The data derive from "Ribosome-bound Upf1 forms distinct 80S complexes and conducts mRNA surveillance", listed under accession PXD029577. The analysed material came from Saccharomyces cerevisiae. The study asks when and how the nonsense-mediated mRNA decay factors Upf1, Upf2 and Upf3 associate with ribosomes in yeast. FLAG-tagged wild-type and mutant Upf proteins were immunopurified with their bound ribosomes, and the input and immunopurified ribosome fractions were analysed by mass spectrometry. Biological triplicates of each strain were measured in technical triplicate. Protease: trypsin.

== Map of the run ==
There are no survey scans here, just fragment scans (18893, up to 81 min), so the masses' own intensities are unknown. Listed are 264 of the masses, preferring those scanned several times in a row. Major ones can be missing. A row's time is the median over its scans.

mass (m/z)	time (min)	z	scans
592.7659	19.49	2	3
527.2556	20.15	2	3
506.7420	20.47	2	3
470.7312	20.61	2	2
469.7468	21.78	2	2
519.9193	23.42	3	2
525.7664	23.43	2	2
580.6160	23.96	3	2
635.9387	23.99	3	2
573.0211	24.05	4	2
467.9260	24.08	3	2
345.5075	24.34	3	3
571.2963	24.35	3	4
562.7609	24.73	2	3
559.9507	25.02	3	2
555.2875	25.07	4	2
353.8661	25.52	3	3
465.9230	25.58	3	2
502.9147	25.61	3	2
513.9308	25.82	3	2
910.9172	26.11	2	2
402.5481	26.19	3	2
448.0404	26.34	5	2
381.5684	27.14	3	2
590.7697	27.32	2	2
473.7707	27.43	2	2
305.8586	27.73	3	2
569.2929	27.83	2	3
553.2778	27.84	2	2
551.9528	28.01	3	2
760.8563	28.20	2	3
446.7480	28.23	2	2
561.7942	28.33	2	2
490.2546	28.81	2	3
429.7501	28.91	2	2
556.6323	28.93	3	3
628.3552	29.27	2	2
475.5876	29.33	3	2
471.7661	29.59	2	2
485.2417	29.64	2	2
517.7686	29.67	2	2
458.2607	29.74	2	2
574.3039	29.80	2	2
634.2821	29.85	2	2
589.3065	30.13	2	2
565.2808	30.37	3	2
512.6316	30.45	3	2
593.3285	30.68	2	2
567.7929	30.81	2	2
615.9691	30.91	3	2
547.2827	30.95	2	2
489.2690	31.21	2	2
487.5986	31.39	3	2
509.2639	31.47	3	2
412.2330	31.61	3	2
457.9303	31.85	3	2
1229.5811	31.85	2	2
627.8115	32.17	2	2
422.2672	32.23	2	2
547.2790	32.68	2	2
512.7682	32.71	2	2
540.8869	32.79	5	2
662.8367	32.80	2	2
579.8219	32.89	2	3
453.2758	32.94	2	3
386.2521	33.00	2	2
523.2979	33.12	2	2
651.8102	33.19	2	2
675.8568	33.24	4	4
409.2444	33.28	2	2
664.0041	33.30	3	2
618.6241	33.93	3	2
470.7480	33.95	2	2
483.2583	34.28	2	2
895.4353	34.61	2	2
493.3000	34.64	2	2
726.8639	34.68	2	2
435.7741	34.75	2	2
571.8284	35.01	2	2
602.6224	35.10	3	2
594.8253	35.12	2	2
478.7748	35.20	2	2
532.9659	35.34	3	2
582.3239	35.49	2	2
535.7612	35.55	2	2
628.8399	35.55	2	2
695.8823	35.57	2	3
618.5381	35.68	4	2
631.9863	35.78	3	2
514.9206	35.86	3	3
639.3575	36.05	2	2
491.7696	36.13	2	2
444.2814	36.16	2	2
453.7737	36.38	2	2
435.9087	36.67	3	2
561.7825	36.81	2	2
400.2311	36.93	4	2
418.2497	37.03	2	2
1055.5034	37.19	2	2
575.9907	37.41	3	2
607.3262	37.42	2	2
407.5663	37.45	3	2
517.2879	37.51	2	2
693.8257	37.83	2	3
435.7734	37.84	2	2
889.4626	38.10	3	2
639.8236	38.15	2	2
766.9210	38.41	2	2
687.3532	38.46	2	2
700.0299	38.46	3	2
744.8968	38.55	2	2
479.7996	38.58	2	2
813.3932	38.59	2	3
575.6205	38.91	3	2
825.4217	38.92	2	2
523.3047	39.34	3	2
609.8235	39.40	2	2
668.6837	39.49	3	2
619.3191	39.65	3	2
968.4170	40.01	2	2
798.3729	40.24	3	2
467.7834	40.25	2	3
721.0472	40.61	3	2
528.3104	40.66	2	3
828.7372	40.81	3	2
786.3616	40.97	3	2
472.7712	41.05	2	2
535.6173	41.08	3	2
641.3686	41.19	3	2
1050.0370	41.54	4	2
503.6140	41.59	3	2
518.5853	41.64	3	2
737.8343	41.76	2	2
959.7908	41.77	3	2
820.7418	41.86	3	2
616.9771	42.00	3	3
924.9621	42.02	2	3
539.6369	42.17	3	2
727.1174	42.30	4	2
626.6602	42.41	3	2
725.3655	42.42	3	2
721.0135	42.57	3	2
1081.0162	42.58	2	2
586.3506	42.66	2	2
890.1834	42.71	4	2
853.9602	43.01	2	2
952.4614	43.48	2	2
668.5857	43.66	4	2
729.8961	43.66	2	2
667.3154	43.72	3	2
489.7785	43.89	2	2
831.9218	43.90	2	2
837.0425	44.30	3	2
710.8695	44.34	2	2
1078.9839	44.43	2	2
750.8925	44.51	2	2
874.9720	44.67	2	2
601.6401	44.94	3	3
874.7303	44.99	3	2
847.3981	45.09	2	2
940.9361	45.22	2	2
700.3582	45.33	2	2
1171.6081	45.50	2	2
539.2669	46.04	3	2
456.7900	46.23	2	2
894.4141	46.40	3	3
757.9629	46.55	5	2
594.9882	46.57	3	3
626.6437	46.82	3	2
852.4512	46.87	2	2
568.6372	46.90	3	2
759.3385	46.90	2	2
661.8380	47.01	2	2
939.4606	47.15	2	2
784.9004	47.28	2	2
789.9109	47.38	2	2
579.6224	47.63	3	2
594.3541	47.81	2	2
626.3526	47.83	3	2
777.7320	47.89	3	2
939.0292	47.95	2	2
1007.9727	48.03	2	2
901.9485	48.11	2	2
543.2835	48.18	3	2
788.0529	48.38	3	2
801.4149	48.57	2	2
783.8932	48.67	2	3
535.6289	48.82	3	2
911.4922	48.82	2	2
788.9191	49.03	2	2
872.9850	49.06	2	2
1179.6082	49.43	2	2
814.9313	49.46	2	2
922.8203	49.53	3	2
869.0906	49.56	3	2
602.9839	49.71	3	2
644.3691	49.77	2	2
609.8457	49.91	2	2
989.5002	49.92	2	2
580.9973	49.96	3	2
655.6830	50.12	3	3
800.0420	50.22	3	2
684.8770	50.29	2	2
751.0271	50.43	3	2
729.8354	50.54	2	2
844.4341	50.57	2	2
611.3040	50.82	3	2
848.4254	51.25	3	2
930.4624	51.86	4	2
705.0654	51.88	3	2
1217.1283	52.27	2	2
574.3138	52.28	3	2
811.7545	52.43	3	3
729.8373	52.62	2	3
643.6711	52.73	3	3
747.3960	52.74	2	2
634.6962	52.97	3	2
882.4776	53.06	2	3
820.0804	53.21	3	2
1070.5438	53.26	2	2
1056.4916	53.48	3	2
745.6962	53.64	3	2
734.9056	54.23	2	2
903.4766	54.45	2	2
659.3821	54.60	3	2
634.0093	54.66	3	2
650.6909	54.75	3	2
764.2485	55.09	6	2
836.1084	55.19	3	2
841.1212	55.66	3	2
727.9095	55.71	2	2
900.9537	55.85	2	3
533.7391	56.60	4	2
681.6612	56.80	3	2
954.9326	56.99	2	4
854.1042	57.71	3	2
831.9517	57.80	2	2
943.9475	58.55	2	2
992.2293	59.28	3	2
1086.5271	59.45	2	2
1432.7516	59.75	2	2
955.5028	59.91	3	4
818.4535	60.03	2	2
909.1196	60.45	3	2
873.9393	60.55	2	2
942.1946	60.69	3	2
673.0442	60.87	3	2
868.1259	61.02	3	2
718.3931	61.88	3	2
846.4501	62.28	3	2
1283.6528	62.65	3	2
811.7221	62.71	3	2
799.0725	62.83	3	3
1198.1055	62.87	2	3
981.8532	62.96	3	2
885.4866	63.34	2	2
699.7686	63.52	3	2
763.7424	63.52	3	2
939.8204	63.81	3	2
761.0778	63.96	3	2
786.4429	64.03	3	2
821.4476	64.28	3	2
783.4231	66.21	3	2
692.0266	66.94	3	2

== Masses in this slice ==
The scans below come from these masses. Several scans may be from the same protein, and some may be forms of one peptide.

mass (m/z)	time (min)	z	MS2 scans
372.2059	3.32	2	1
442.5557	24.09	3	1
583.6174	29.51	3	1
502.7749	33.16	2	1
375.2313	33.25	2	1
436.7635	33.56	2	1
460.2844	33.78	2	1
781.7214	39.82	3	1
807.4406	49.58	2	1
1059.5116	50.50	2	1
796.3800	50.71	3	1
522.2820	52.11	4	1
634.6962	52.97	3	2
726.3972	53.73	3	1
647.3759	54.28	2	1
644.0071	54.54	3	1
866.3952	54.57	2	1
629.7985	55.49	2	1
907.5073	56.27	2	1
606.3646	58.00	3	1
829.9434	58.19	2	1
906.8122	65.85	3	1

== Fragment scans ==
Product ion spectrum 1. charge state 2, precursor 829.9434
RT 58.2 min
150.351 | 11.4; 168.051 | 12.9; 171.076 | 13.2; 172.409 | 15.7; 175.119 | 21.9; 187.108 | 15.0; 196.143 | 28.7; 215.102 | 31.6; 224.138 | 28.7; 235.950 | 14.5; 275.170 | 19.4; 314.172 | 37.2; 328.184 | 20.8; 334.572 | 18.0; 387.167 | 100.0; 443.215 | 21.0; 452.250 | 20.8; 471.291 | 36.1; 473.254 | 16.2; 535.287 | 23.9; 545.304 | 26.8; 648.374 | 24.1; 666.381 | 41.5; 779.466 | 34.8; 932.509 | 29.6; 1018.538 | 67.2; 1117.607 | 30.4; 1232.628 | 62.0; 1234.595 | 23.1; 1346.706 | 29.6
First choice: VDVIDVSC(+57.02)IIGEAIR (high, 99%)
Source protein: Ribose-phosphate pyrophosphokinase 5 (PRS5, Q12265)
Fragment assignments:
ion	m/z
y9	1018.538
y11	1232.628
b3	314.172
b2	215.102
y10	1117.607
y5	545.304
y1	175.119
int(DVID)	443.215
int(DVI)	328.184
a2	187.108

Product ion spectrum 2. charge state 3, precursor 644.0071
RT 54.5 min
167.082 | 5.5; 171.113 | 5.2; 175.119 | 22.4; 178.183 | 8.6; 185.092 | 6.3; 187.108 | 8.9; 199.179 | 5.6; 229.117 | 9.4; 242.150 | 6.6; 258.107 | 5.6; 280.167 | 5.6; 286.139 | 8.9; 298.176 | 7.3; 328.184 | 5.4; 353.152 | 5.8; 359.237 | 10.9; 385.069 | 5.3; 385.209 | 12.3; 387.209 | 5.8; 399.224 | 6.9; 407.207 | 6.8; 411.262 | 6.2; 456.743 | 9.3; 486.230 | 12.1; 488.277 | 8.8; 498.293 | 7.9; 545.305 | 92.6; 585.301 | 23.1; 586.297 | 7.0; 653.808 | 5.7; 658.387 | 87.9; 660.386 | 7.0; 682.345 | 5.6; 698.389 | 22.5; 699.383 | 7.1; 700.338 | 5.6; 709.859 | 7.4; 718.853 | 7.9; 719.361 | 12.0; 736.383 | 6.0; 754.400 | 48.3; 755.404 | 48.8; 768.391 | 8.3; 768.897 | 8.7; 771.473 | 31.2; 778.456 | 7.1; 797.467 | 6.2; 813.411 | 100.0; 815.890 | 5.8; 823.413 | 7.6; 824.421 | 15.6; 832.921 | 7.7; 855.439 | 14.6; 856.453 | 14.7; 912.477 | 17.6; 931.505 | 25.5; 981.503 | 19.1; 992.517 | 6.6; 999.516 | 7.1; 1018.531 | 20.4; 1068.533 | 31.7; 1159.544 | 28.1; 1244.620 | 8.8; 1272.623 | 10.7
Against scan 1, this peptide measures about 271.13 Da heavier. The peaks in common include that scan's y1, y5 and y9. Moved by the same mass: that scan's b2 to 486.230 (b4 here), b3 to 585.301 (b5 here).
First choice: DRVDVIDVSC(+57.02)IIGEAIR (high, 99%)
Source protein: Ribose-phosphate pyrophosphokinase 5 (PRS5, Q12265)
Fragment assignments:
ion	m/z
b7	813.411
y5	545.305
y6	658.387
y7	771.473
b10	1159.544
y8	931.505
b5	585.301
b6	698.389
y1	175.119
y9	1018.531
b9-H2O	981.503
b8	912.477
b4	486.230
y3	359.237
b11	1272.623
int(ID)	229.117
b8(2+)	456.743
int(VS)	187.108
y4	488.277
b9	999.516
b7(2+)	407.207
int(C(+57.02)II)	387.209
int(GEA)	258.107
int(DVI)	328.184
int(IG)	171.113

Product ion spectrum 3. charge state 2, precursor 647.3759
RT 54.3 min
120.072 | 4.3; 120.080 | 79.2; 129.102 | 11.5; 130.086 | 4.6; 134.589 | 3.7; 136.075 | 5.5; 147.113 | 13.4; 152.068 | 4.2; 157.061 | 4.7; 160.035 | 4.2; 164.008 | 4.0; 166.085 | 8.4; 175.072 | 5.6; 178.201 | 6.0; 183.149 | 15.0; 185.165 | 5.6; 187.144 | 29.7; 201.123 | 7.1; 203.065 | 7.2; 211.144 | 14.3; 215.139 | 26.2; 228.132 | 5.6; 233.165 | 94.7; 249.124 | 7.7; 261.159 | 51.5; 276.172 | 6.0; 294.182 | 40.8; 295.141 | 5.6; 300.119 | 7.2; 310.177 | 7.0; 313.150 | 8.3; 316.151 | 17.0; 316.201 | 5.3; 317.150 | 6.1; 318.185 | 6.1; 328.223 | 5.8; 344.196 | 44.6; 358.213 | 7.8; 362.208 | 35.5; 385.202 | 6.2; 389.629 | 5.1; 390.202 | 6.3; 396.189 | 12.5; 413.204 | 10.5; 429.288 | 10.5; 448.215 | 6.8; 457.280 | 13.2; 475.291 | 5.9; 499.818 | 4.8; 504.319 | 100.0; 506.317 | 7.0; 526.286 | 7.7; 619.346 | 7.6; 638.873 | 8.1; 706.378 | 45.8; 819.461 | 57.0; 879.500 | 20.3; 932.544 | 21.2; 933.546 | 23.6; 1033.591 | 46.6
First choice: LFTLISDPIFK (high, 99%)
Source protein: ARF guanine-nucleotide exchange factor 2 (GEA2, P39993)
Fragment assignments:
ion	m/z
y4	504.319
a2	233.165
Imm-F	120.080
y7	819.461
b2	261.159
y9	1033.591
y6	706.378
b3-H2O	344.196
y2	294.182
b3	362.208
int(TL-CO)	187.144
int(TL)	215.139
y8 iso1	933.546
y8	932.544
int(ISD)	316.151
int(PI-CO)	183.149
int(PI)	211.144
y1	147.113
b4-H2O	457.280
y1-H2O	129.102
int(ISDP)	413.204
int(PIF)	358.213
int(FT)	249.124
y5	619.346
int(SD)	203.065
int(SDP)	300.119
int(IS)	201.123
y5(2+)	310.177
y2-H2O	276.172
b4	475.291
int(TLI)	328.223
int(SD-CO)	175.072
y1-NH3	130.086

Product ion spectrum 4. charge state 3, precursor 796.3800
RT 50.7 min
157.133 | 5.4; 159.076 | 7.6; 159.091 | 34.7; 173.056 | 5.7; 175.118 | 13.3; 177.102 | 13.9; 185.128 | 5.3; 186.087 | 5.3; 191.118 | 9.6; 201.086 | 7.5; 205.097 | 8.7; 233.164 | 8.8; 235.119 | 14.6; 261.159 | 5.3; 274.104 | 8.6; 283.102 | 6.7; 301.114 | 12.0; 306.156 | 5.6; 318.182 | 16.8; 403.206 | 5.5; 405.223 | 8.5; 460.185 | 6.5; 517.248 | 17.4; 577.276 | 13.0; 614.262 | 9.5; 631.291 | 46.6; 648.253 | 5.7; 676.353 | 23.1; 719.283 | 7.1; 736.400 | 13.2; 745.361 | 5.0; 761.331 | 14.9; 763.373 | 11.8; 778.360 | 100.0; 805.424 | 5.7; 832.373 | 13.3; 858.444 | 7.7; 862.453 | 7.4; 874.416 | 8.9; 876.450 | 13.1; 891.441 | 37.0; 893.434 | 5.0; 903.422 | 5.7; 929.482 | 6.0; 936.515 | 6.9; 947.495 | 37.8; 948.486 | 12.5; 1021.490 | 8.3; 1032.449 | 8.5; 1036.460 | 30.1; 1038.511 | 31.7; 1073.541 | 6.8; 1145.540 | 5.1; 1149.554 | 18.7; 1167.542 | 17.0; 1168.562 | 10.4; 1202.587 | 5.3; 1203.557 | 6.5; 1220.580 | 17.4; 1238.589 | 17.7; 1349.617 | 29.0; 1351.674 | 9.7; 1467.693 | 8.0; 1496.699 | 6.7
First choice: GFIASDSDKDIAEFLFNNNNR (high, 99%)
Source protein: ARF guanine-nucleotide exchange factor 2 (GEA2, P39993)
Fragment assignments:
ion	m/z
y6	778.360
y5	631.291
y7	891.441
y8	1038.511
b10	1036.460
b13	1349.617
b11	1149.554
y10	1238.589
y4	517.248
b12	1220.580
y9	1167.542
b3	318.182
y6-NH3	761.331
a2	177.102
y1	175.118
y11	1351.674
y5-NH3	614.262
y7-NH3	874.416
int(FI-CO)	233.164
b2	205.097
int(ASD)	274.104
y8-NH3	1021.490
int(AS)	159.076
int(AE)	201.086
b14	1496.699
b12-NH3	1203.557
b9-H2O	903.422
y3	403.206
int(IA-CO)	157.133
int(FI)	261.159
int(IA)	185.128

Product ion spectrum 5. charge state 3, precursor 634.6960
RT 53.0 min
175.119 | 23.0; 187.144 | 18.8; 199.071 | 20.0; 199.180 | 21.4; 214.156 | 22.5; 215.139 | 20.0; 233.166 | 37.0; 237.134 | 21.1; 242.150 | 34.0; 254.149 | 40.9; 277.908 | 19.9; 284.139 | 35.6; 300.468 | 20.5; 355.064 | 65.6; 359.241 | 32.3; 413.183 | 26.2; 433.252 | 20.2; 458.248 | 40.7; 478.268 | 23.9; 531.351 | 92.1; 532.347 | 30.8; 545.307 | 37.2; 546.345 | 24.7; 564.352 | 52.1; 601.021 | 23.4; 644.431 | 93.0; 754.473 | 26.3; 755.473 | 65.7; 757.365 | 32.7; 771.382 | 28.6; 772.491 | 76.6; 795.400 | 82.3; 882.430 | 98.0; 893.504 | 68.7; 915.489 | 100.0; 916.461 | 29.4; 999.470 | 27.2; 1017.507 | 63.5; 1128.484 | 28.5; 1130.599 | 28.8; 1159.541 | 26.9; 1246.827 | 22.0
First choice: LFKPWEDTLQLGTLIK (fairly high, 90%)
Source protein: Nucleolar pre-ribosomal-associated protein 1 (URB1, P34241)
Fragment assignments:
ion	m/z
y6	644.431
y5	531.351
y7	772.491
y7-NH3	755.473
b8	1017.507
a2	233.166
b7	916.461
b9	1130.599
y7-H2O	754.473
int(PWE)	413.183
y3(2+)	187.144

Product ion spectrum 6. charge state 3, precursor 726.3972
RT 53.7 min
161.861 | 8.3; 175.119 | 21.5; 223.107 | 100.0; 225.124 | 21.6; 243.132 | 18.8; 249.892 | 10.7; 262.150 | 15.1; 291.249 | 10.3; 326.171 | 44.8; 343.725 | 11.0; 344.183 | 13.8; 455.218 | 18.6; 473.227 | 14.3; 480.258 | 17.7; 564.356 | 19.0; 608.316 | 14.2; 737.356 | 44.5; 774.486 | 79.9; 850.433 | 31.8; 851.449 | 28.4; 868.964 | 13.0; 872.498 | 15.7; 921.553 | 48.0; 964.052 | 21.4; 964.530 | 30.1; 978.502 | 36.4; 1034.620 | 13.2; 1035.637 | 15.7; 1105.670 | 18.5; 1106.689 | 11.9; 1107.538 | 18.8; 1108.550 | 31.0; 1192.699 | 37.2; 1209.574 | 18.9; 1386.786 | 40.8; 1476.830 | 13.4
First choice: SYPSSLGVGHSALFPLIYIR (fairly high, 90%)
Source protein: Uncharacterized protein YGL117W (YGL117W, P53133)
Fragment assignments:
ion	m/z
a2	223.107
y6	774.486
y7	921.553
y12	1386.786
y10	1192.699
y1	175.119
y18(2+)	964.052
y4	564.356
y9	1105.670
y8	1034.620

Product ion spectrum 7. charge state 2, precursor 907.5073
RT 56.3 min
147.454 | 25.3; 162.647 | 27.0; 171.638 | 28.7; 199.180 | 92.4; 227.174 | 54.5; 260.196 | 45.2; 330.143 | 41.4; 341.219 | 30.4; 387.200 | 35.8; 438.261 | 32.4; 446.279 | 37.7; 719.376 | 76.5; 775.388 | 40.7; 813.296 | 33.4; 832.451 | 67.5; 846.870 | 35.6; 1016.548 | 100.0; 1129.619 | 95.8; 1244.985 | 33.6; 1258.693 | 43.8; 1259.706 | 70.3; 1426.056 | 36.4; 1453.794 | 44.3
First choice: IINSQLEAILGSEWIK (fairly high, 90%)
Source protein: Nucleolar pre-ribosomal-associated protein 1 (URB1, P34241)
Fragment assignments:
ion	m/z
a2	199.180
y6	719.376
y7	832.451
b2	227.174
y2	260.196
y11	1258.693
int(NSQ)	330.143
y3	446.279
b3	341.219

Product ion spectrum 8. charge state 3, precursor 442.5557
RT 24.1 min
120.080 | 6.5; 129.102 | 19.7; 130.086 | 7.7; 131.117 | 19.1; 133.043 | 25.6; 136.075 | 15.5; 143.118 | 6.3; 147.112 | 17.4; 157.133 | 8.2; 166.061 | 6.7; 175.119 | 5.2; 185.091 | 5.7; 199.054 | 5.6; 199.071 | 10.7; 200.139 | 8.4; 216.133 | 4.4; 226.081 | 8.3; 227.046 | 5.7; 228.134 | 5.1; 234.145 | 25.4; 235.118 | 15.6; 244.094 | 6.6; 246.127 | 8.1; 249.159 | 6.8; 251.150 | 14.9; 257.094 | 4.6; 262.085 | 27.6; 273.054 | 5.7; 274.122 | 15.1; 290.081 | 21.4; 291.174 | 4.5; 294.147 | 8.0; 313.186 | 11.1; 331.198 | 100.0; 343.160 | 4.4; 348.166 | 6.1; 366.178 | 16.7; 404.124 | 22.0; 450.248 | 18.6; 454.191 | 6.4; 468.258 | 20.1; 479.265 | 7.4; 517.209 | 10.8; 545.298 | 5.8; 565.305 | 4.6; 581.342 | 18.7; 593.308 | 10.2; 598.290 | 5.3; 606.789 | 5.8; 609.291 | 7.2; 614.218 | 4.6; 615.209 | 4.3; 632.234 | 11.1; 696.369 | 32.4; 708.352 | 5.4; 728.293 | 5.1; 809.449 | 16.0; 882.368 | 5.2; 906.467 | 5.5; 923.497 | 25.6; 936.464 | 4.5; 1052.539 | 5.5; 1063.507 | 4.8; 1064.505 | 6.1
First choice: IC(+57.02)ENLDIHPSK (high, 99%)
Source protein: Ribose-phosphate pyrophosphokinase 5 (PRS5, Q12265)
Fragment assignments:
ion	m/z
y3	331.198
y6	696.369
int(C(+57.02)E-CO)	262.085
y8	923.497
Imm-C(cam)	133.043
y2	234.145
int(C(+57.02)EN)	404.124
int(C(+57.02)E)	290.081
y4	468.258
y1-H2O	129.102
y5	581.342
y4-H2O	450.248
y1	147.112
int(DIH)	366.178
y7	809.449
int(HP)	235.118
b2	274.122
int(IH)	251.150
y3-H2O	313.186
b4	517.209
int(NL-CO)	200.139
int(EN-H2O)	226.081
a2	246.127
y1-NH3	130.086
int(LDIH)	479.265
int(EN)	244.094
y10(2+)	606.789
int(PS)	185.091
y9	1052.539
y8-NH3	906.467
int(NL)	228.134
b6-NH3	728.293
y5(2+)	291.174
y2-H2O	216.133
int(NLD)	343.160

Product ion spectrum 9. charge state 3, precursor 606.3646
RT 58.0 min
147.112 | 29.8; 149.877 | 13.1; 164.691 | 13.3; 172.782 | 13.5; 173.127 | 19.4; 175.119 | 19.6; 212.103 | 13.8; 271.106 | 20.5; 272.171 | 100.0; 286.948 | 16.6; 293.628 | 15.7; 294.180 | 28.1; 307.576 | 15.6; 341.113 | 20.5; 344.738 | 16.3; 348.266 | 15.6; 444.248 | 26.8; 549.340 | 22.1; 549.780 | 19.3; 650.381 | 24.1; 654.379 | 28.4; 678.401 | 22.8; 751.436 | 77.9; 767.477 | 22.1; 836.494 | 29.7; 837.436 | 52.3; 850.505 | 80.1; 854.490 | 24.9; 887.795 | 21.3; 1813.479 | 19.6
First choice: IKDSPLLSIVTTAALFK (high, 99%)
Source protein: Nucleolar pre-ribosomal-associated protein 1 (URB1, P34241)
Fragment assignments:
ion	m/z
y8	850.505
y7	751.436
y1	147.112
b8-H2O	836.494
b6	654.379
y2	294.180
b4	444.248
b8	854.490
y6	650.381
y5	549.340
b7	767.477

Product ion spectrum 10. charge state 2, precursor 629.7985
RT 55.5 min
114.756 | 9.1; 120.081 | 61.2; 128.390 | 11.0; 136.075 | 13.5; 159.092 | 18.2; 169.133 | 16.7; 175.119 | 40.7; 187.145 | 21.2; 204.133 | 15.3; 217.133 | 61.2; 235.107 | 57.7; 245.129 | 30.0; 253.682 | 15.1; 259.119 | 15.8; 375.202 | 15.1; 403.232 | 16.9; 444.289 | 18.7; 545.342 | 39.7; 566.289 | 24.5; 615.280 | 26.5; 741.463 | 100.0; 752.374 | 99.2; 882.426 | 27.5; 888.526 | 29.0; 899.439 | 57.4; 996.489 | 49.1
First choice: DFPFWYLDR (high, 99%)
Source protein: ARF guanine-nucleotide exchange factor 2 (GEA2, P39993)
Fragment assignments:
ion	m/z
y5	752.374
Imm-F	120.081
int(FP-CO)	217.133
a2	235.107
y6	899.439
y7	996.489
y1	175.119
int(FP)	245.129
y6-NH3	882.426
y4	566.289
Imm-W	159.092
y3	403.232
Imm-Y	136.075

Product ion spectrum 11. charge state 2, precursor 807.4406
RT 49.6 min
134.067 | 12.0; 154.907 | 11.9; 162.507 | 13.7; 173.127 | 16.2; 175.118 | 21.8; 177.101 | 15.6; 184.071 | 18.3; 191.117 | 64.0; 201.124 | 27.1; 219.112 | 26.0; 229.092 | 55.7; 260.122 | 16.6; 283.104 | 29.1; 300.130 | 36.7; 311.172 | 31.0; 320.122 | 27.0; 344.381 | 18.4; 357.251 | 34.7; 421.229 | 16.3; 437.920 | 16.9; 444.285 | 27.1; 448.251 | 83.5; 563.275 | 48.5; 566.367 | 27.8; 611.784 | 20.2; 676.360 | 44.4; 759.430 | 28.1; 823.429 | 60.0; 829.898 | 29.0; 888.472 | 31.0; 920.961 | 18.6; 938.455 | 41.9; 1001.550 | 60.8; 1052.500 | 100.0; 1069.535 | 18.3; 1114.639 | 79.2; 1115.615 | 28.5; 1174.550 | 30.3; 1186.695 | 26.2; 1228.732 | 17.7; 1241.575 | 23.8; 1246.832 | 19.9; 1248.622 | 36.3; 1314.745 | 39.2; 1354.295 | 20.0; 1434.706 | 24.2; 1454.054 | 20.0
First choice: NNASIILESLDSPLK (high, 99%)
Source protein: Protein transport protein DSL1 (DSL1, P53847)
Fragment assignments:
ion	m/z
y10	1114.639
y9	1001.550
b2	229.092
y12	1314.745
b3	300.130
y3	357.251
y8	888.472
b3-NH3	283.104
y7	759.430
y4	444.285

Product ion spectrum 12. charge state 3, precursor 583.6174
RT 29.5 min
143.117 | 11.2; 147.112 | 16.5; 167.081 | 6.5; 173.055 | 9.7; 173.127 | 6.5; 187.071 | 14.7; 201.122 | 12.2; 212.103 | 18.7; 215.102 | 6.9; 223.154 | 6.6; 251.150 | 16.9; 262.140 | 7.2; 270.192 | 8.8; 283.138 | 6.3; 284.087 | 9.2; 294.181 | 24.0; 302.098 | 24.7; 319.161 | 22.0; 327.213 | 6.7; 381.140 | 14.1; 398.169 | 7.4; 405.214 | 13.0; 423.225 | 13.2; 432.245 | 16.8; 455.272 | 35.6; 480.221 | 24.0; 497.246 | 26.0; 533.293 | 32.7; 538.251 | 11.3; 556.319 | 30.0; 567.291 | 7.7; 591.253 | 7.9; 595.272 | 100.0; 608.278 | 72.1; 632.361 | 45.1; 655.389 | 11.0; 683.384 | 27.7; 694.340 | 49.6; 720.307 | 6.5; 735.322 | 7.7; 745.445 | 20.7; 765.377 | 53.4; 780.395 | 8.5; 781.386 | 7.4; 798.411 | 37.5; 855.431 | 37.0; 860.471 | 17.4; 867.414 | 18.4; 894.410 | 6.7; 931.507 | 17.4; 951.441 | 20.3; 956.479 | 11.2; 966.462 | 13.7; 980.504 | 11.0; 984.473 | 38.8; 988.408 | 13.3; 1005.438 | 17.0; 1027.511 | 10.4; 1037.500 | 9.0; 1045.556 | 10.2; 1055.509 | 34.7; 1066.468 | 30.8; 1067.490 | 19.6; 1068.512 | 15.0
First choice: RIGQEVDGEAVGDEFK (high, 99%)
Source protein: Small ribosomal subunit protein eS6A (RPS6A, P0CX37)
Fragment assignments:
ion	m/z
y5	595.272
y7	765.377
y6	694.340
b9	984.473
b7	798.411
b8	855.431
b4	455.272
b10	1055.509
y10	1066.468
b6	683.384
int(DGE)	302.098
y2	294.181
y9	951.441
y1	147.112
int(GE)	187.071
b9-H2O	966.462
y3	423.225
y3-H2O	405.214
y4	538.251
a9	956.479
a6	655.389
a10	1027.511
int(DG)	173.055
int(DGE-H2O)	284.087
b10-H2O	1037.500
b2	270.192
b7-H2O	780.395
b5-NH3	567.291
b7-NH3	781.386
int(VD)	215.102
b3	327.213

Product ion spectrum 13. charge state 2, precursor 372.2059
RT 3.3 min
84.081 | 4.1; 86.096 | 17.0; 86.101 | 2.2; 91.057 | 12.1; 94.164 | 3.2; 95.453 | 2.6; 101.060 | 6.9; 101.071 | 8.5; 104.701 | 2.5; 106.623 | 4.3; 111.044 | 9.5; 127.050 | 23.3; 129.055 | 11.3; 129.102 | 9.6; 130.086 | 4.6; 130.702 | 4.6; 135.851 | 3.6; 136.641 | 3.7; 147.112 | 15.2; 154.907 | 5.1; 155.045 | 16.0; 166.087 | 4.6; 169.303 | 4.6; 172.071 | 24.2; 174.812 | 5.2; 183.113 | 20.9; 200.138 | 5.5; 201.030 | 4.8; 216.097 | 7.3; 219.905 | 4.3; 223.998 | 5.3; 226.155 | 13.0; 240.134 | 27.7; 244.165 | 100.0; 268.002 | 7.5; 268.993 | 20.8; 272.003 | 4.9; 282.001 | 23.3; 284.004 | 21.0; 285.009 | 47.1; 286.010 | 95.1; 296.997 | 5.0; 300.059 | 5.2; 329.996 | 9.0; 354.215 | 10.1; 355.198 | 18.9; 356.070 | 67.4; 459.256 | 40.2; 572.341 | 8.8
First choice: GNISQPK (high, 99%)
Source protein: Large ribosomal subunit protein eL32 (RPL32, P38061)
Fragment assignments:
ion	m/z
y2	244.165
y4	459.256
b2	172.071
y3-NH3	355.198
Imm-L/I	86.096
b2-NH3	155.045
y1	147.112
y2-H2O	226.155
y3-H2O	354.215
y1-H2O	129.102
y5	572.341
Imm-Q	101.071
y1-NH3	130.086
Imm-K-NH3	84.081

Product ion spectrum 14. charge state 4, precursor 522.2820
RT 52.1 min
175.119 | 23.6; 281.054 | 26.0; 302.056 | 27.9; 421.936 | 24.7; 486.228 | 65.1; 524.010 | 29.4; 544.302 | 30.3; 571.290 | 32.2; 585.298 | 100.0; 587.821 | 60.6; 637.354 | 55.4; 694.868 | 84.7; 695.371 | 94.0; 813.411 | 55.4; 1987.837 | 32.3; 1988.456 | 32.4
Compared with scan 2, the neutral mass is about 156.10 Da heavier. The peaks in common include that scan's b4, b5, b7 and y1.
First choice: DRVDVIDVSC(+57.02)IIGEAIRR (fairly high, 90%)
Source protein: Ribose-phosphate pyrophosphokinase 5 (PRS5, Q12265)
Fragment assignments:
ion	m/z
b5	585.298
y12(2+) iso1	695.371
y12(2+)	694.868
b4	486.228
y10(2+)	587.821
y11(2+)	637.354
b7	813.411
y9(2+)	544.302
y1	175.119

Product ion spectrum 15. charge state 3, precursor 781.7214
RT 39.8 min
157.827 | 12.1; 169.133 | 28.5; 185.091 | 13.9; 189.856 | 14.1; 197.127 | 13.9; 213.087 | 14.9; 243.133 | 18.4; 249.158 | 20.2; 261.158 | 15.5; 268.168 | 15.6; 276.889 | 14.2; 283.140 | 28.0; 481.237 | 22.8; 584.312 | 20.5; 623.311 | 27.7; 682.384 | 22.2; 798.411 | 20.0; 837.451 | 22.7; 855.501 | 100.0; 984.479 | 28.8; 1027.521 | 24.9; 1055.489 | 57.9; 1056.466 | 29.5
First choice: RIGQEVDGEAVGDEFKGYVFK (low, 60%)
Source protein: Small ribosomal subunit protein eS6A (RPS6A, P0CX37), if the peptide is right
Fragment assignments:
ion	m/z
b9	984.479
b5	584.312
b7	798.411
y3(2+)	197.127

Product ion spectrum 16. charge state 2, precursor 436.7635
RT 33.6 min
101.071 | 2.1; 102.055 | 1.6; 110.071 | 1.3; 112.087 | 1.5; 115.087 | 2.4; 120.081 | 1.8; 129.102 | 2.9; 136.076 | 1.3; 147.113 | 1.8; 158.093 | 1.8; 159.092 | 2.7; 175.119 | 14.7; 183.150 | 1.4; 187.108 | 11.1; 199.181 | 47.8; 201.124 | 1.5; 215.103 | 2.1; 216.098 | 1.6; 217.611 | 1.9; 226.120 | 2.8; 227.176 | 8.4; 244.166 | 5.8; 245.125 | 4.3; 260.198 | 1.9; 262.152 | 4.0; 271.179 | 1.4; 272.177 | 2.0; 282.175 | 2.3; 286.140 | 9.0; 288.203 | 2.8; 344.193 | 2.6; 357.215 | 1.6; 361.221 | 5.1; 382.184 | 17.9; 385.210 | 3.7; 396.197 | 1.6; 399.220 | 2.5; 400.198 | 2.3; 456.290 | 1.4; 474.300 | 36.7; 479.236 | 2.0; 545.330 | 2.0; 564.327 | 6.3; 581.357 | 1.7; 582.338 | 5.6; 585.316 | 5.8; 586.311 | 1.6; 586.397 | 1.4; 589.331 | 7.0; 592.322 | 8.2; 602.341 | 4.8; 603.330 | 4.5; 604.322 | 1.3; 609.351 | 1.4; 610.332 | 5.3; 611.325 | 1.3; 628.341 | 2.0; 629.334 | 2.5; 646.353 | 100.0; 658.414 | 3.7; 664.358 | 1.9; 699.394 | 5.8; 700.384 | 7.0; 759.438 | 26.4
First choice: LLGDLVSR (high, 99%)
Source protein: Uncharacterized protein YGL117W (YGL117W, P53133)
Fragment assignments:
ion	m/z
y6	646.353
a2	199.181
y4	474.300
y7	759.438
y1	175.119
int(VS)	187.108
int(LGD)	286.140
b2	227.176
y5	589.331
y3	361.221
y2-NH3	245.125
y2	262.152
int(GDLV)	385.210
y3-NH3	344.193
b4	399.220
y6-H2O	628.341
y1-NH3	158.093
Imm-R-NH3	112.087
y4-H2O	456.290

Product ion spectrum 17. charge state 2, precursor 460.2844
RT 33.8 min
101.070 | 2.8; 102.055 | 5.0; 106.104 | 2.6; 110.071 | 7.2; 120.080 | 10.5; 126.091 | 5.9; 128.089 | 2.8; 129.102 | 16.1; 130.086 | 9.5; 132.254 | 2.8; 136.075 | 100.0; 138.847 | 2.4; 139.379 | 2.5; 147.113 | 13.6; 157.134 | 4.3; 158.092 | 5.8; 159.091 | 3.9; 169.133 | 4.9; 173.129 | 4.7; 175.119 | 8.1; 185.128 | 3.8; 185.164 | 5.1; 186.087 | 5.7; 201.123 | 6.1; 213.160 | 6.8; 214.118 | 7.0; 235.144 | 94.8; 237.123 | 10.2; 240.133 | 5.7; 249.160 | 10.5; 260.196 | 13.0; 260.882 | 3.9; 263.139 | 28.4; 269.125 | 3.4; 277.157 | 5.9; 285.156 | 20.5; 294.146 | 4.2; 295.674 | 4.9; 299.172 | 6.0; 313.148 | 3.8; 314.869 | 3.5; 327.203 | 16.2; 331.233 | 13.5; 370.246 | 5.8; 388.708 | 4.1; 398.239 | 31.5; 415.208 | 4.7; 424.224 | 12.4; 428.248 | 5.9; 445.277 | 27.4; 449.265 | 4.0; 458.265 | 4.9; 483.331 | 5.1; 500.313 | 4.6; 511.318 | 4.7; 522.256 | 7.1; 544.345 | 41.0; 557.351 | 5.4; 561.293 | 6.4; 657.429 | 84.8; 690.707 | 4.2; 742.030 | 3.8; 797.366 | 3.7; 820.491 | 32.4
First choice: VYIVNALK (high, 99%)
Source protein: Uncharacterized protein YGL117W (YGL117W, P53133)
Fragment assignments:
ion	m/z
Imm-Y	136.075
a2	235.144
y6	657.429
y5	544.345
y7	820.491
int(IVNA)	398.239
b2	263.139
y4	445.277
int(VNA)	285.156
int(IVN)	327.203
y1-H2O	129.102
y1	147.113
y3	331.233
y2	260.196
int(YI-CO)	249.160
y1-NH3	130.086
int(VN)	214.118
int(IV)	213.160
int(NAL)	299.172
int(YI)	277.157
y4-NH3	428.248
int(NA-CO)	158.092
int(NA)	186.087
int(IV-CO)	185.164
int(AL-CO)	157.134
int(AL)	185.128

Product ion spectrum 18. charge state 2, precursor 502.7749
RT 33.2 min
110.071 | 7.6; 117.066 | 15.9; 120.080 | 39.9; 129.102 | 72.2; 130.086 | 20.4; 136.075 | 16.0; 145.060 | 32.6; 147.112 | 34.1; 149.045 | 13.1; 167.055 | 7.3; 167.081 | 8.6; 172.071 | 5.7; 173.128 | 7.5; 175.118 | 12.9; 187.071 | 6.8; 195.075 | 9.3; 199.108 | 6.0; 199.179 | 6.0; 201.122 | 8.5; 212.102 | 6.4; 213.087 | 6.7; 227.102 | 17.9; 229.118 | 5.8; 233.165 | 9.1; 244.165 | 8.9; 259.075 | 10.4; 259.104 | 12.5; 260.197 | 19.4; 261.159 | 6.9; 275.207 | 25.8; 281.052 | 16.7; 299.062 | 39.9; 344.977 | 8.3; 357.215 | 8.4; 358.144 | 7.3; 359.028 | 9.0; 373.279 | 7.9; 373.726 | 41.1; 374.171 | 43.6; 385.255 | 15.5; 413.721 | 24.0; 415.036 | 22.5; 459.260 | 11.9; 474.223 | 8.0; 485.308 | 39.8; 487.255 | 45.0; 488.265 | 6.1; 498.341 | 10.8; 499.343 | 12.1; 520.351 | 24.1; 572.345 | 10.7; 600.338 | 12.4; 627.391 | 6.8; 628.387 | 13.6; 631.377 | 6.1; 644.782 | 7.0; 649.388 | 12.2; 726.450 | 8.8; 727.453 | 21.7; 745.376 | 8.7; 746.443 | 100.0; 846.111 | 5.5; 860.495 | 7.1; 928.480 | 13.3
First choice: SGNPEFLIK (high, 99%)
Source protein: Nucleolar pre-ribosomal-associated protein 1 (URB1, P34241)
Fragment assignments:
ion	m/z
y6	746.443
y1-H2O	129.102
int(PEFL)	487.255
int(PEF)	374.171
y6(2+)	373.726
Imm-F	120.080
y1	147.112
b2	145.060
y4	520.351
y1-NH3	130.086
y2	260.197
a2	117.066
b3	259.104
int(PEFLI)	600.338
y5	649.388
y8(2+)	459.260
y3	373.279
y7	860.495
y5-H2O	631.377

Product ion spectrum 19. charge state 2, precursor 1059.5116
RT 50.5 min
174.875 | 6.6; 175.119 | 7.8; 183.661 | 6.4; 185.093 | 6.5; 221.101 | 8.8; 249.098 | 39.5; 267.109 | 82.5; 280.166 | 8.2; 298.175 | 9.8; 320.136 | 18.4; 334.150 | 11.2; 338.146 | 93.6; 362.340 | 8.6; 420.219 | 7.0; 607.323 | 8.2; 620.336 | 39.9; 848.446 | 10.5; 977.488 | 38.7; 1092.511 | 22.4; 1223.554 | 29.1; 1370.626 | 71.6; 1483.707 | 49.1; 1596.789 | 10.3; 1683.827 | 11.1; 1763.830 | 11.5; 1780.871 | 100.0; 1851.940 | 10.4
First choice: EHAPSIIFMDEIDSIGSTR (high, 99%)
Source protein: 26S proteasome regulatory subunit 8 homolog (RPT6, Q01939)
Fragment assignments:
ion	m/z
y16	1780.871
b3	338.146
b2	267.109
y12	1370.626
y13	1483.707
y6	620.336
b2-H2O	249.098
y9	977.488
y11	1223.554
y10	1092.511
b3-H2O	320.136
y15	1683.827
y8	848.446
y14	1596.789
int(PSI)	298.175
int(PSI-H2O)	280.166
y1	175.119
y4	420.219
int(PS)	185.093

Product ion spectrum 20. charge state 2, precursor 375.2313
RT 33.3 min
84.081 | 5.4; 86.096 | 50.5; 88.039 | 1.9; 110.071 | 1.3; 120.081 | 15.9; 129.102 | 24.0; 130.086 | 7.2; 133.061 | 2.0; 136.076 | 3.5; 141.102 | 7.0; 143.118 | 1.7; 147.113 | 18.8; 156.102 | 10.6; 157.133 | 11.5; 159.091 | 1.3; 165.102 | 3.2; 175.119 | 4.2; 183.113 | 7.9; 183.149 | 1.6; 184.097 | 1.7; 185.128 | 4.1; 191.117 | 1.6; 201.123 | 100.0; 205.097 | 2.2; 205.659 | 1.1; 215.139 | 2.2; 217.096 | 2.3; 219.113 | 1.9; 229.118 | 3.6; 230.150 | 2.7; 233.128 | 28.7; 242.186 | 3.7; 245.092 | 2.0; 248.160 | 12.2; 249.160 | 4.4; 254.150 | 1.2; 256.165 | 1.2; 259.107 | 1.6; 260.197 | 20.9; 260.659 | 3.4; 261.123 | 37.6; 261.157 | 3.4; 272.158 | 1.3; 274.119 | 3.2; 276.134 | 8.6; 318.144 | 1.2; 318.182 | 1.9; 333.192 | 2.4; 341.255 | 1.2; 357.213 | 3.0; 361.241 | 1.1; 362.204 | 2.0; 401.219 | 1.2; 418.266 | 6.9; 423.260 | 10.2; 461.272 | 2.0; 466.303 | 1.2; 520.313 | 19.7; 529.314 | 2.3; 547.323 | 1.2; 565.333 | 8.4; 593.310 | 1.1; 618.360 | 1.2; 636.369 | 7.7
First choice: LAFGLTK (high, 99%)
Source protein: Transcription initiation factor TFIID subunit 14 (TAF14, P35189)
Fragment assignments:
ion	m/z
y4-NH3(2+)	201.123
Imm-L/I	86.096
y1-H2O	129.102
y1	147.113
Imm-F	120.081
y2	248.160
a2	157.133
int(AFG)	276.134
y5	565.333
y6	636.369
y1-NH3	130.086
y4	418.266
Imm-K-NH3	84.081
b2	185.128
y2-H2O	230.150
int(FG)	205.097
int(LT)	215.139
int(FGL)	318.182
int(AF)	219.113
int(AF-CO)	191.117
int(GLT)	272.158
y5-H2O	547.323
int(GLT-H2O)	254.150
y6-H2O	618.360
y3	361.241

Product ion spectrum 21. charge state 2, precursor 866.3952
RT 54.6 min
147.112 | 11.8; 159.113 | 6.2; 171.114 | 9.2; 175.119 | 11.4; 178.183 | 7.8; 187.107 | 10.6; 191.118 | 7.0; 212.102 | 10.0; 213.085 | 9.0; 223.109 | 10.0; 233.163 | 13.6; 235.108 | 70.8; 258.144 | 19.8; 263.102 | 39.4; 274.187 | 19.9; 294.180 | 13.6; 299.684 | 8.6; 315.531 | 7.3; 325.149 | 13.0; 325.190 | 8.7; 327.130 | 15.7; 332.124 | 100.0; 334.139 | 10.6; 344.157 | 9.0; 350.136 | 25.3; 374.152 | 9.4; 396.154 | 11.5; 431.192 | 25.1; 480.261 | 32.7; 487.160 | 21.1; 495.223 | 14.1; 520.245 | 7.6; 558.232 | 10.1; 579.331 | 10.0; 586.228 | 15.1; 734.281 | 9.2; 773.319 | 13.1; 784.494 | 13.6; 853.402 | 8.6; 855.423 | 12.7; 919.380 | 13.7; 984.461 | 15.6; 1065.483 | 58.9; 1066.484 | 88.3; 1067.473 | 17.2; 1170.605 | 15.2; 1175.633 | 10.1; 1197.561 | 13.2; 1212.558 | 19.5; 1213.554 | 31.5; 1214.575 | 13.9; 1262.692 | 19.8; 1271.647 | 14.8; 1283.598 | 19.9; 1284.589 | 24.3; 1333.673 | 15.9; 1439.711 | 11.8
First choice: DFSVAFPDNC(+57.02)VWFK (high, 99%)
Source protein: Nucleolar pre-ribosomal-associated protein 1 (URB1, P34241)
Fragment assignments:
ion	m/z
b3-H2O	332.124
a2	235.108
y8	1065.483
b2	263.102
y3	480.261
b3	350.136
b4-H2O	431.192
int(PDNC(+57.02))	487.160
y10	1283.598
int(SVA)	258.144
y9	1212.558
int(PDN)	327.130
int(PDNC(+57.02)V)	586.228
y2	294.180
y1	147.112
int(SV)	187.107
y4	579.331
int(NC(+57.02)V)	374.152
int(VA)	171.114
int(PD)	213.085
y6	853.402
b5	520.245
int(SV-CO)	159.113

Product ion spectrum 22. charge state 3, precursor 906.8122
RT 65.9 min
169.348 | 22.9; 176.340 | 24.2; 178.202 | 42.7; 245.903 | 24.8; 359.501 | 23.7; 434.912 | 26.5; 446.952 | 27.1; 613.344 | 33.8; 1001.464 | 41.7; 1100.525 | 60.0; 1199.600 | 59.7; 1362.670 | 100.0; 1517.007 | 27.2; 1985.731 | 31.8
First choice: QVGPSIVSTLFNIYVVASDDHISTR (low, 60%)
Source protein: ARF guanine-nucleotide exchange factor 2 (GEA2, P39993), if the peptide is right
Fragment assignments:
ion	m/z
y12	1362.670
y10	1100.525
y11	1199.600
y9	1001.464
y5	613.344

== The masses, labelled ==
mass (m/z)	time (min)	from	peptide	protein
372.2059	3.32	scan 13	GNISQPK	RPL32
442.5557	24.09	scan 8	IC(+57.02)ENLDIHPSK	PRS5
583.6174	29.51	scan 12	RIGQEVDGEAVGDEFK	RPS6A
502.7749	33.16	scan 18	SGNPEFLIK	URB1
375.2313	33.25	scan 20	LAFGLTK	TAF14
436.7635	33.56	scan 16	LLGDLVSR	YGL117W
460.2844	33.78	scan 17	VYIVNALK	YGL117W
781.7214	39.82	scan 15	RIGQEVDGEAVGDEFKGYVFK (uncertain)	RPS6A, if the peptide is right
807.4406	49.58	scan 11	NNASIILESLDSPLK	DSL1
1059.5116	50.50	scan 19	EHAPSIIFMDEIDSIGSTR	RPT6
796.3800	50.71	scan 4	GFIASDSDKDIAEFLFNNNNR	GEA2
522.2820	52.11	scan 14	DRVDVIDVSC(+57.02)IIGEAIRR	PRS5
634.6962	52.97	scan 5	LFKPWEDTLQLGTLIK	URB1
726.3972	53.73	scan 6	SYPSSLGVGHSALFPLIYIR	YGL117W
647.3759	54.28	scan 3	LFTLISDPIFK	GEA2
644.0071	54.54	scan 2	DRVDVIDVSC(+57.02)IIGEAIR	PRS5
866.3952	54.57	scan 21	DFSVAFPDNC(+57.02)VWFK	URB1
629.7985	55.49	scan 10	DFPFWYLDR	GEA2
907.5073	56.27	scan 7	IINSQLEAILGSEWIK	URB1
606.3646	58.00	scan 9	IKDSPLLSIVTTAALFK	URB1
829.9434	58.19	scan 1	VDVIDVSC(+57.02)IIGEAIR	PRS5
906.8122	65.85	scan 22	QVGPSIVSTLFNIYVVASDDHISTR (uncertain)	GEA2, if the peptide is right

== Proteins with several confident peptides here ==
- Scans 1, 2, 8 and 14: 4 peptides of Ribose-phosphate pyrophosphokinase 5 (PRS5, Q12265). These scans cover residues 21-31 and 464-481 of its 496 residues.
- Scans 3, 4 and 10: 3 peptides of ARF guanine-nucleotide exchange factor 2 (GEA2, P39993). These scans cover residues 380-390, 585-605 and 738-746 of its 1459 residues. Scan 22 may belong here too.
- Scans 5, 7, 9, 18 and 21: 5 peptides of Nucleolar pre-ribosomal-associated protein 1 (URB1, P34241). These scans cover residues 297-310, 343-358, 694-702, 1050-1066 and 1203-1218 of its 1764 residues.
- Scans 6, 16 and 17: 3 peptides of Uncharacterized protein YGL117W (YGL117W, P53133). These scans cover residues 16-23, 72-91 and 148-155 of its 265 residues.